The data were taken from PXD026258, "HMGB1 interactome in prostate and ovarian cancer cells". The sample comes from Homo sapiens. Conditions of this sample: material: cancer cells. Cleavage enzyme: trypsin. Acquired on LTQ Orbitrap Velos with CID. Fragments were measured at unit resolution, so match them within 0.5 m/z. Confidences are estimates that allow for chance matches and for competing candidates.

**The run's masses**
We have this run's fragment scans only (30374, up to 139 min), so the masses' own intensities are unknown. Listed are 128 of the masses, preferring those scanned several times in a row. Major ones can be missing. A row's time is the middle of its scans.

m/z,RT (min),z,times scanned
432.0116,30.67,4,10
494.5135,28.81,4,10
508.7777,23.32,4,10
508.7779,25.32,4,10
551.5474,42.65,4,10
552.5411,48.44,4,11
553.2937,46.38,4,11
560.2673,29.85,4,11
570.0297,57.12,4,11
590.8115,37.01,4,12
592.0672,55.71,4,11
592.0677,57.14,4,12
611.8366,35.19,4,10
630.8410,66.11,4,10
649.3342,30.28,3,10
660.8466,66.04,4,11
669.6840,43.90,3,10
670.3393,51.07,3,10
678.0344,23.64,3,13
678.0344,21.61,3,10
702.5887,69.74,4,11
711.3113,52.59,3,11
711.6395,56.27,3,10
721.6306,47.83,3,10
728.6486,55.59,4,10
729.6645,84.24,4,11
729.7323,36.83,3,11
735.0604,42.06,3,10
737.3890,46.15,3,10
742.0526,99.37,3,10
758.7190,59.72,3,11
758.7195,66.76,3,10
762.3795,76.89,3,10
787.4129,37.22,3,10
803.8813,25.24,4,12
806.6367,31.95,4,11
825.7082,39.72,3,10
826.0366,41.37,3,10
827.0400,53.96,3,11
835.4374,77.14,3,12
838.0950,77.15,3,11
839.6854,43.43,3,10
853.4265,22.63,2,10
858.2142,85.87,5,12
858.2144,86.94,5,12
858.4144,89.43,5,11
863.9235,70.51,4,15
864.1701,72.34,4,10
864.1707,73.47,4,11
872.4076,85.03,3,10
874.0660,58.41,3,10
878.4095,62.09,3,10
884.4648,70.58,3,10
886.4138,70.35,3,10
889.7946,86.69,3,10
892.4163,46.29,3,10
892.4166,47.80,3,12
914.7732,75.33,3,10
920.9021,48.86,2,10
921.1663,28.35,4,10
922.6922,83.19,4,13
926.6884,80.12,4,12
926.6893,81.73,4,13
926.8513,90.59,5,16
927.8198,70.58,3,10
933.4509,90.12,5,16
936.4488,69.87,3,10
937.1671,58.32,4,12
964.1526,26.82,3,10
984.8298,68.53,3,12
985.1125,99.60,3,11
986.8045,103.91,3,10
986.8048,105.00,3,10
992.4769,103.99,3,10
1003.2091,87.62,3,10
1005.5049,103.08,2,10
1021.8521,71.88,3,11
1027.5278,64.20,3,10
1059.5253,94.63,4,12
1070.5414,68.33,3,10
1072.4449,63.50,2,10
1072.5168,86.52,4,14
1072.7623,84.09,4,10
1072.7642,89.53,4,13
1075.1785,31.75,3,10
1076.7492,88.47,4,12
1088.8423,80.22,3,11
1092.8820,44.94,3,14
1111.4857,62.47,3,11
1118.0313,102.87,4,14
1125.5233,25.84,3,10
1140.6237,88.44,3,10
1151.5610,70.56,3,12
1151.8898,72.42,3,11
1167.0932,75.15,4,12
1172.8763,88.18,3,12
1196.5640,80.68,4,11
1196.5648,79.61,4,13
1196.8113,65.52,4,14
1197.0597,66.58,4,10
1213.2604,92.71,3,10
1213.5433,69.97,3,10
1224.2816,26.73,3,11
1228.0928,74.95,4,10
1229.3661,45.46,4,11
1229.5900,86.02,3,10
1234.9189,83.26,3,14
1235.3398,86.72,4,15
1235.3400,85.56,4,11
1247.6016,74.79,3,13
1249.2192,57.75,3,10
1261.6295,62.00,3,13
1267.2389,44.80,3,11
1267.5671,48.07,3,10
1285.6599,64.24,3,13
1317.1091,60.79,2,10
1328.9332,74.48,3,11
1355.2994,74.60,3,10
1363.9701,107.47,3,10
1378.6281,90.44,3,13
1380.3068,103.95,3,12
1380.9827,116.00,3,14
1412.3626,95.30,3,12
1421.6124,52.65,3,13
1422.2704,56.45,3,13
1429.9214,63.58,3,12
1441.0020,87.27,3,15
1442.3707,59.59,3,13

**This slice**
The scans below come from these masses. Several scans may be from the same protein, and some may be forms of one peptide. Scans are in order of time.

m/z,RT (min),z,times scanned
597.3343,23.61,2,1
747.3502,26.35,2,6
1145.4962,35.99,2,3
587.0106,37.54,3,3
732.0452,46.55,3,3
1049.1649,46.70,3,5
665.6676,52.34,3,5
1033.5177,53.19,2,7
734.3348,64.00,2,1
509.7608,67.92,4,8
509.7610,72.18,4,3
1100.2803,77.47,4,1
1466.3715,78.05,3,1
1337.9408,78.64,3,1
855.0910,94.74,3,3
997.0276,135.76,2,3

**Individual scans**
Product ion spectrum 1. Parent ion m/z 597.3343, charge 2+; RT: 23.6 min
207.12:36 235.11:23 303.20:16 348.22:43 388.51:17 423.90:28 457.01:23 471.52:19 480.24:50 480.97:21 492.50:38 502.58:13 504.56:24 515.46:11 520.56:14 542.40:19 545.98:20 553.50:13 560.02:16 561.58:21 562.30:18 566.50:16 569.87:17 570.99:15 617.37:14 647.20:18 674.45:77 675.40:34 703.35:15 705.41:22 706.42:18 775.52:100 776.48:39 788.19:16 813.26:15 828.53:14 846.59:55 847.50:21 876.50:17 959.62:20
Top hit: SFLATGSNLRK
Confidence: firm
Protein: Septin-10 (SEPTIN10, Q9P0V9)
Annotation: 303.20 y(2) | 617.37 y(5) | 674.45 y(6) | 775.52 y(7) | 388.51 y(7)^2 | 846.59 y(8) | 423.90 y(8)^2 | 959.62 y(9) | 480.24 y(9)^2 | 235.11 b(2) | 348.22 b(3) | 828.53 y(8)-18 | 207.12 a(2) | 675.40 y(6) M+1 | 776.48 y(7) M+1 | 847.50 y(8) M+1

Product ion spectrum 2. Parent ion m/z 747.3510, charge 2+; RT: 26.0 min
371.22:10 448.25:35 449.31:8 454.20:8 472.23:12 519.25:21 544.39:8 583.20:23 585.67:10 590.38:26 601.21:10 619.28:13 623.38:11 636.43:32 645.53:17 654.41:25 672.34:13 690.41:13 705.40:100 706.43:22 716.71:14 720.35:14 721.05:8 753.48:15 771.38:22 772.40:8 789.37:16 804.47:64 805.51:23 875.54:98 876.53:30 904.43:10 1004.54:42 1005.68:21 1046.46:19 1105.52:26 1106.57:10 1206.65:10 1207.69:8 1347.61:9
Top hit: GETTTEAVDAATAEK
Confidence: firm
Protein: Immunoglobulin G-binding protein G (spg, P06654, Streptococcus sp.), a common contaminant
Annotation: 448.25 y(4) | 519.25 y(5) | 590.38 y(6) | 705.40 y(7) | 804.47 y(8) | 875.54 y(9) | 1004.54 y(10) | 1105.52 y(11) | 1206.65 y(12) | 654.41 y(13)^2 | 619.28 b(6) | 690.41 b(7) | 789.37 b(8) | 904.43 b(9) | 1046.46 b(11) | 1347.61 b(14) | 544.39 y(11)-18^2 | 645.53 y(13)-18^2 | 371.22 b(4)-18 | 472.23 b(5)-18 | 601.21 b(6)-18 | 672.34 b(7)-18 | 771.38 b(8)-18 | 449.31 y(4) M+1 | 706.43 y(7) M+1 | 772.40 b(8)-18 M+1 | 805.51 y(8) M+1 | 876.53 y(9) M+1 | 1005.68 y(10) M+1 | 1106.57 y(11) M+1 | 1207.69 y(12) M+1

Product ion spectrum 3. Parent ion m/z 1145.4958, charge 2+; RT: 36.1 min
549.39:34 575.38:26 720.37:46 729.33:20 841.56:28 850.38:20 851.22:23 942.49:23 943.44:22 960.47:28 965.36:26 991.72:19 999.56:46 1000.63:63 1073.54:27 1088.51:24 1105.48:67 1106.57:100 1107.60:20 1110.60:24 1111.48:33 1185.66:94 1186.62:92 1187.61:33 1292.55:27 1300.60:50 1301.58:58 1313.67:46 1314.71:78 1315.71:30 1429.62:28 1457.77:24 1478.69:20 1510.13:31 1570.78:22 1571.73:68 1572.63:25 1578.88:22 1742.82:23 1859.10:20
Top hit: KQYANDNGVDGEWTYDDATK
Confidence: good
Protein: Immunoglobulin G-binding protein G (spg, P06654, Streptococcus sp.), a common contaminant
Annotation: 549.39 y(5) | 999.56 y(8) | 1185.66 y(10) | 1300.60 y(11) | 1570.78 y(14) | 720.37 b(6) | 1105.48 b(10) | 1578.88 b(14) | 1110.60 y(9)-18 | 1088.51 b(10)-17

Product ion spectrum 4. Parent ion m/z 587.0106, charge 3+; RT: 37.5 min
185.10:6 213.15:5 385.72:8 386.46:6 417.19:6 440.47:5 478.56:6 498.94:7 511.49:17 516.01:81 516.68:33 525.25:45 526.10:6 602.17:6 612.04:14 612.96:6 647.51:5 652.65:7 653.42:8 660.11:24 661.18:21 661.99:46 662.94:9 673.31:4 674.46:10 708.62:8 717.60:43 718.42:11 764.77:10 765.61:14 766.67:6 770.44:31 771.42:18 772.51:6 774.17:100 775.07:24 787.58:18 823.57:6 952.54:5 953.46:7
Top hit: unidentified

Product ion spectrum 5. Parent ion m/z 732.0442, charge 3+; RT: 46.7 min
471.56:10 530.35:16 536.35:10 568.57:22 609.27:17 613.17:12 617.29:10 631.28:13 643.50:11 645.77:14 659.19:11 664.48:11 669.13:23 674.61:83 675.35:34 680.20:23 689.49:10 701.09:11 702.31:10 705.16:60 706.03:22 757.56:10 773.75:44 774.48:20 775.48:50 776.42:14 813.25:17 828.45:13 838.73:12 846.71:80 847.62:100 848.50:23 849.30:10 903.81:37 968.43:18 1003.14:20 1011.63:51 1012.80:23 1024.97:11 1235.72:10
Compared with scan 1, this peptide measures about 1000.46 Da heavier. The peaks in common include scan 1's y(5), y(6), y(7) and y(8). Moved by the same mass: scan 1's b(2) to 1235.72 (b(11) here).
Top hit: ATSEIFHSQSFLATGSNLRK
Confidence: firm
Protein: Septin-10 (SEPTIN10, Q9P0V9)
Annotation: 530.35 y(4) | 617.29 y(5) | 674.61 y(6) | 775.48 y(7) | 846.71 y(8) | 705.16 y(13)^2 | 773.75 y(14)^2 | 903.81 y(16)^2 | 968.43 y(17)^2 | 1011.63 y(18)^2 | 1235.72 b(11) | 1024.97 b(19)^2 | 757.56 y(7)-18 | 776.42 y(7) M+1

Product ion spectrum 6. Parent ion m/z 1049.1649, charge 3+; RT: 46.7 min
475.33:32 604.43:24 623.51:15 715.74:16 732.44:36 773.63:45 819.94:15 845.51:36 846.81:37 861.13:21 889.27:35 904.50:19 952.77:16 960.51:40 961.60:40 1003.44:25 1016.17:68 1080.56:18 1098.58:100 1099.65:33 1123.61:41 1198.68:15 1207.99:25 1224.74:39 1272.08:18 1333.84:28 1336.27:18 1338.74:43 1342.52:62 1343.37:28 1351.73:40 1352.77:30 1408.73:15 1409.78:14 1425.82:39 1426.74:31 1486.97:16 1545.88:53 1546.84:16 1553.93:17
Top hit: FEGEPATHTQPGVQLQSNTYDLQESNVR
Confidence: firm
Protein: Septin-6 (SEPTIN6, Q14141)
Annotation: 475.33 y(4) | 604.43 y(5) | 845.51 y(7) | 960.51 y(8) | 1123.61 y(9) | 1224.74 y(10) | 1338.74 y(11) | 1425.82 y(12) | 1553.93 y(13) | 1342.52 y(24)^2 | 1098.58 b(10) | 1351.73 b(13) | 861.13 b(16)^2 | 904.50 b(17)^2 | 1272.08 b(23)^2 | 1336.27 b(24)^2 | 1408.73 y(12)-17 | 1080.56 b(10)-18 | 952.77 b(18)-18^2 | 732.44 y(6) or b(7) | 1198.68 b(22)-18^2 or y(21)-18^2 | 1207.99 y(21)^2 or b(22)^2 | 1099.65 b(10) M+1 | 1352.77 b(13) M+1 | 1409.78 y(12)-17 M+1 | 1426.74 y(12) M+1

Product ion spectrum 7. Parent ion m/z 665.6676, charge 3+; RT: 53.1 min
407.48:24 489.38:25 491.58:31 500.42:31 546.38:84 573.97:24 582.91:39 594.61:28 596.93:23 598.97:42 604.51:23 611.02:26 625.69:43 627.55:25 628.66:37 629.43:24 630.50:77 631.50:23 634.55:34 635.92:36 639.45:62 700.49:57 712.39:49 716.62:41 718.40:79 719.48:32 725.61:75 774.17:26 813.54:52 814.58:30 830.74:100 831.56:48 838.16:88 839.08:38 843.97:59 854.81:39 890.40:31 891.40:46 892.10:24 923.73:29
Top hit: TSEIFHSQSFLATGSNLR
Confidence: fair
Protein: Septin-10 (SEPTIN10, Q9P0V9), if the peptide is right
Annotation: 489.38 y(4) | 546.38 y(5) | 718.40 y(7) | 582.91 b(10)^2 | 639.45 b(11)^2 | 725.61 b(13)^2 | 854.81 b(16)^2 | 774.17 y(14)-18^2 | 573.97 b(10)-18^2 | 719.48 y(7) M+1

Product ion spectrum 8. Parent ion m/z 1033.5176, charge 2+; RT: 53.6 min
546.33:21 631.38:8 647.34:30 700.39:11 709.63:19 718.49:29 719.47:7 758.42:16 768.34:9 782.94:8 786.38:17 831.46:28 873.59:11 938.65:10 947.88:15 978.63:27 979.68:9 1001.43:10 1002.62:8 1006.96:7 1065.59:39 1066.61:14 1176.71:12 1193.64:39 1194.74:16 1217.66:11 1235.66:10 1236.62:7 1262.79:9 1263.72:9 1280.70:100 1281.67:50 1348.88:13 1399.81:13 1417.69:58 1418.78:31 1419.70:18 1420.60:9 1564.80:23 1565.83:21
Compared with scan 5, the neutral mass is about 128.09 Da lighter. The peaks in common include that scan's b(11). Moved by the same mass, divided by the ion's charge: scan 5's y(6) to 546.33 (y(5) here), y(7) to 647.34 (y(6) here), y(8) to 718.49 (y(7) here), y(14)^2 to 709.63 (y(13)^2 here).
Top hit: ATSEIFHSQSFLATGSNLR
Confidence: firm
Protein: Septin-10 (SEPTIN10, Q9P0V9)
Annotation: 546.33 y(5) | 647.34 y(6) | 718.49 y(7) | 831.46 y(8) | 978.63 y(9) | 1065.59 y(10) | 1193.64 y(11) | 1280.70 y(12) | 1417.69 y(13) | 709.63 y(13)^2 | 1564.80 y(14) | 782.94 y(14)^2 | 786.38 b(7) | 873.59 b(8) | 1001.43 b(9) | 1235.66 b(11) | 1176.71 y(11)-17 | 1263.72 y(12)-17 | 1399.81 y(13)-18 | 938.65 y(17)-18^2 | 631.38 b(6)-18 | 768.34 b(7)-18 | 1217.66 b(11)-18 | 758.42 a(7) | 700.39 y(7)-18 or y(13)-18^2 | 719.47 y(7) M+1 | 979.68 y(9) M+1 | 1066.61 y(10) M+1 | 1194.74 y(11) M+1 | 1236.62 b(11) M+1 | 1281.67 y(12) M+1 | 1418.78 y(13) M+1 | 1565.83 y(14) M+1

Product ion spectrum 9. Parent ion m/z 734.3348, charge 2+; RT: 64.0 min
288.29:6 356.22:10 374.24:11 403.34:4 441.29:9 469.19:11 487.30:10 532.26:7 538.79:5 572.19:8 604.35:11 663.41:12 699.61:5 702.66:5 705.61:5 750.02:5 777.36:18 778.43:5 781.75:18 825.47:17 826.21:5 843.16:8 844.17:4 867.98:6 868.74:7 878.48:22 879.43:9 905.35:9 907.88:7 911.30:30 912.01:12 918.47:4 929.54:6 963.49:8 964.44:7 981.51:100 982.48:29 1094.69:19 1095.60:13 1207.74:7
Top hit: EMLICTNMEDLR
Confidence: good
Protein: Septin-10 (SEPTIN10, Q9P0V9)
Annotation: 288.29 y(2) | 403.34 y(3) | 532.26 y(4) | 663.41 y(5) | 777.36 y(6) | 878.48 y(7) | 981.51 y(8) | 1094.69 y(9) | 1207.74 y(10) | 604.35 y(10)^2 | 374.24 b(3) | 487.30 b(4) | 963.49 y(8)-18 | 538.79 y(9)-18^2 | 356.22 b(3)-18 | 469.19 b(4)-18 | 572.19 b(5)-18 | 918.47 b(8)-18 | 778.43 y(6) M+1 | 879.43 y(7) M+1 | 982.48 y(8) M+1 | 1095.60 y(9) M+1

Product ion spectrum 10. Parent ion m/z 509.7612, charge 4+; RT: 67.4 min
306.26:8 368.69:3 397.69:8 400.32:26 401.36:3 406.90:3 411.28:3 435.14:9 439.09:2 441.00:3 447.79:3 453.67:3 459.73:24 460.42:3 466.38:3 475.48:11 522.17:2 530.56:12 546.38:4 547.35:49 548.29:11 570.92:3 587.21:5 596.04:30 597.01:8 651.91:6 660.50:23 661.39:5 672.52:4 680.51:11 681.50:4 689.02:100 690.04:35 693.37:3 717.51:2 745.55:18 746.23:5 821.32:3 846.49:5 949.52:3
Top hit: MKAFIRCVGAELGLDCPGR
Confidence: tentative
Protein: Uridine phosphorylase 1 (UPP1, Q16831), if the peptide is right
Annotation: 547.35 y(5) | 717.51 y(7) | 949.52 b(8) | 475.48 b(8)^2 | 689.02 b(13)^2 | 459.73 b(13)^3 | 745.55 b(14)^2 | 530.56 b(10)-18^2 | 660.50 b(12)^2 or y(6) | 548.29 y(5) M+1

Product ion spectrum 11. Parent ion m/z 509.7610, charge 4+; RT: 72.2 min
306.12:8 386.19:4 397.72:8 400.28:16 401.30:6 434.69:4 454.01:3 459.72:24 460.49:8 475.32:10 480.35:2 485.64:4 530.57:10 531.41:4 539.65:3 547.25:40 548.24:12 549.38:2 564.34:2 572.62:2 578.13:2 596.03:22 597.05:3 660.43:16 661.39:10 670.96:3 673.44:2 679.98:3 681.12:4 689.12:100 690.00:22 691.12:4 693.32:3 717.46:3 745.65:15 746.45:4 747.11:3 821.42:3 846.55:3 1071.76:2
Top hit: MKAFIRCVGAELGLDCPGR
Confidence: good
Protein: Uridine phosphorylase 1 (UPP1, Q16831)
Annotation: 547.25 y(5) | 717.46 y(7) | 480.35 y(9)^2 | 475.32 b(8)^2 | 689.12 b(13)^2 | 459.72 b(13)^3 | 745.65 b(14)^2 | 530.57 b(10)-18^2 | 660.43 y(6) or b(12)^2 | 548.24 y(5) M+1

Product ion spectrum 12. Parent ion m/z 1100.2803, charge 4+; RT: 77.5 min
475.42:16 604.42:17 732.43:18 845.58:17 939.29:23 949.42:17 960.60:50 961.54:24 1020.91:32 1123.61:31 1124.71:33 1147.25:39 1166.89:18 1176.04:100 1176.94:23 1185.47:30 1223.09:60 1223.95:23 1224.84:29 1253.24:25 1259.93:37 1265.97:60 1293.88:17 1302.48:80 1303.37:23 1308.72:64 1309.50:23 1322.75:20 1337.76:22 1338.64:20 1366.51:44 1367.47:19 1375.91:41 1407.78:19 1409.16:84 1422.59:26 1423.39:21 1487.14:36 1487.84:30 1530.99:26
Top hit: STLMDTLFNTKFEGEPATHTQPGVQLQSNTYDLQESNVR at M+1
Confidence: tentative
Not ruled out: STLMDTLFN[Deamidated]TKFEGEPATHTQPGVQLQSNTYDLQESNVR, speculative; STLMDTLFNTKFEGEPATHTQ[Deamidated]PGVQLQSNTYDLQESNVR, speculative
Protein: Septin-6 (SEPTIN6, Q14141), if the peptide is right
Annotation under the best match: 475.42 y(4) | 604.42 y(5) | 732.43 y(6) | 845.58 y(7) | 960.60 y(8) | 1123.61 y(9) | 1322.75 y(35)^3 | 1124.71 b(10) | 1176.04 b(21)^2 | 1302.48 b(24)^2 | 1366.51 b(25)^2 | 1422.59 b(26)^2 | 1487.14 b(27)^2 | 1020.91 b(28)^3 | 1308.72 b(35)^3 | 1337.76 b(36)^3 | 1407.78 y(12)-18 | 1166.89 b(21)-18^2 | 961.54 y(8) M+1

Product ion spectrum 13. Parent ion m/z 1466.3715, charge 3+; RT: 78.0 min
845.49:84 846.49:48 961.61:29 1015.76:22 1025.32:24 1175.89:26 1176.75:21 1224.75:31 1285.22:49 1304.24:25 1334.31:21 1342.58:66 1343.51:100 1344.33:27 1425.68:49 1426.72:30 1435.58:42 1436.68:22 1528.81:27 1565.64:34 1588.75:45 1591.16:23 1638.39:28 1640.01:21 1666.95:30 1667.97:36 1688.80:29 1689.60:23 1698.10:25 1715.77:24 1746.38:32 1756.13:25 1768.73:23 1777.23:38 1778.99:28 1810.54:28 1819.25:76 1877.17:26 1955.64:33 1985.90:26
Against scan 6, this peptide measures about 1251.62 Da heavier. Shared peaks include scan 6's y(7), y(10), y(12) and y(24)^2.
Top hit: STLMDTLFNTKFEGEPATHTQPGVQLQSNTYDLQESNVR
Confidence: tentative
Protein: Septin-6 (SEPTIN6, Q14141), if the peptide is right
Annotation: 845.49 y(7) | 1224.75 y(10) | 1425.68 y(12) | 1666.95 y(14) | 1342.58 y(24)^2 | 1435.58 y(26)^2 | 1528.81 b(13) | 1175.89 b(21)^2 | 1777.23 b(32)^2 | 846.49 y(7) M+1 | 1426.72 y(12) M+1 | 1667.97 y(14) M+1

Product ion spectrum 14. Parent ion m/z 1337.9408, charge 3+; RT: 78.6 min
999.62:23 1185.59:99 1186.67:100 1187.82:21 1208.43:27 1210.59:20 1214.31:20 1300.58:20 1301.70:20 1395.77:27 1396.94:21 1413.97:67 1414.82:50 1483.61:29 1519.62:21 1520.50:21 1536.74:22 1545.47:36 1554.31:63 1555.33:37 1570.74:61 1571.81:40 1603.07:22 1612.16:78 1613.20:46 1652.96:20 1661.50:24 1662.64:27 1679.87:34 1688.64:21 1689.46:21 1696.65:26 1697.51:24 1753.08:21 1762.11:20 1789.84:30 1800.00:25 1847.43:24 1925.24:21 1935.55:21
Top hit: GETTTEAVDAATAEKVFKQYANDNGVDGEWTYDDATK at M+1
Confidence: tentative
Not ruled out: GETTTEAVDAATAEKVFKQYANDN[Deamidated]GVDGEWTYDDATK, speculative; GETTTEAVDAATAEKVFKQ[Deamidated]YANDNGVDGEWTYDDATK, speculative
Protein: Immunoglobulin G-binding protein G (spg, P06654, Streptococcus sp.), a common contaminant
Annotation under the best match: 999.62 y(8) | 1185.59 y(10) | 1300.58 y(11) | 1570.74 y(14) | 1800.00 y(16) | 1483.61 y(26)^2 | 1554.31 y(28)^2 | 1612.16 y(29)^2 | 1661.50 y(30)^2 | 1208.43 y(33)^3 | 1413.97 b(27)^2 | 1545.47 y(28)-18^2 | 1603.07 y(29)-18^2 | 1571.81 y(14) M+1

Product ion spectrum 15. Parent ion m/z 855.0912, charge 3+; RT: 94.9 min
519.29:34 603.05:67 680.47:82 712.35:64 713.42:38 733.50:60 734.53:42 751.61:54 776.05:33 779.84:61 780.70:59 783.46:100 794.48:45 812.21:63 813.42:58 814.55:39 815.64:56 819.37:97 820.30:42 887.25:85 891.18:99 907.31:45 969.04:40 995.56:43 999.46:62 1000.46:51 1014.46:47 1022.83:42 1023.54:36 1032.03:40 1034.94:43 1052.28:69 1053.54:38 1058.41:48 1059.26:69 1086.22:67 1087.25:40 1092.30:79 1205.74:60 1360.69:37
Top hit: APSVFPLAPCCGDTPSSTVTLGCLVK
Confidence: tentative
Annotation: 519.29 y(5) | 733.50 y(7) | 891.18 y(18)^2 | 712.35 b(7) | 783.46 b(8) | 680.47 b(14)^2 | 713.42 b(7) M+1

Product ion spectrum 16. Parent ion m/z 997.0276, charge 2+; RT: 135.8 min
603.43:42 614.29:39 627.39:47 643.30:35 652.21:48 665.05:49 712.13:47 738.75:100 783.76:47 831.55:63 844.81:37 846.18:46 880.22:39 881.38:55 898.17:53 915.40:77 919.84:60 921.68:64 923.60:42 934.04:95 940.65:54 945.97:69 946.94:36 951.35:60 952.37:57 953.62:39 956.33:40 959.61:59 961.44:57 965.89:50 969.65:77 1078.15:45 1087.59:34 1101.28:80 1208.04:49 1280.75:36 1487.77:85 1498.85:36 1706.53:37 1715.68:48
Top hit: no confident match

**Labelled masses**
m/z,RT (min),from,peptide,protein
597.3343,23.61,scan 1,SFLATGSNLRK,SEPTIN10
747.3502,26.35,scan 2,GETTTEAVDAATAEK,"spg of Streptococcus sp., a contaminant"
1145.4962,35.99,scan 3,KQYANDNGVDGEWTYDDATK,"spg of Streptococcus sp., a contaminant"
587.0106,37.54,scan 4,unassigned,-
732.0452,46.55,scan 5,ATSEIFHSQSFLATGSNLRK,SEPTIN10
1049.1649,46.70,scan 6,FEGEPATHTQPGVQLQSNTYDLQESNVR,SEPTIN6
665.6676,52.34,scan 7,TSEIFHSQSFLATGSNLR (uncertain),"SEPTIN10, if the peptide is right"
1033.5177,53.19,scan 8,ATSEIFHSQSFLATGSNLR,SEPTIN10
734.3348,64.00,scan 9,EMLICTNMEDLR,SEPTIN10
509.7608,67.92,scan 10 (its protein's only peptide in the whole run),MKAFIRCVGAELGLDCPGR (uncertain),"UPP1, if the peptide is right (rests on one peptide)"
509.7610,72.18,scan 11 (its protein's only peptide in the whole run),MKAFIRCVGAELGLDCPGR,UPP1 (rests on one peptide)
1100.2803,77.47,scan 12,STLMDTLFNTKFEGEPATHTQPGVQLQSNTYDLQESNVR at M+1 (only a guess),"SEPTIN6, if the peptide is right"
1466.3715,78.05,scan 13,STLMDTLFNTKFEGEPATHTQPGVQLQSNTYDLQESNVR (uncertain),"SEPTIN6, if the peptide is right"
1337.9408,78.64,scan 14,GETTTEAVDAATAEKVFKQYANDNGVDGEWTYDDATK at M+1 (modification uncertain),"spg of Streptococcus sp., a contaminant"
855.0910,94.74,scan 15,APSVFPLAPCCGDTPSSTVTLGCLVK (uncertain),-
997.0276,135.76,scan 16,unassigned,-

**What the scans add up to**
- Scans 1, 5, 8 and 9: 4 peptides of Septin-10 (SEPTIN10, Q9P0V9). These scans cover residues 300-311 and 425-444 of its 454 residues. Scan 7 may belong here too.
- Scans 2, 3 and 14: 3 peptides of Immunoglobulin G-binding protein G (spg, P06654, Streptococcus sp.), a common contaminant. These scans cover residues 240-276 of its 448 residues.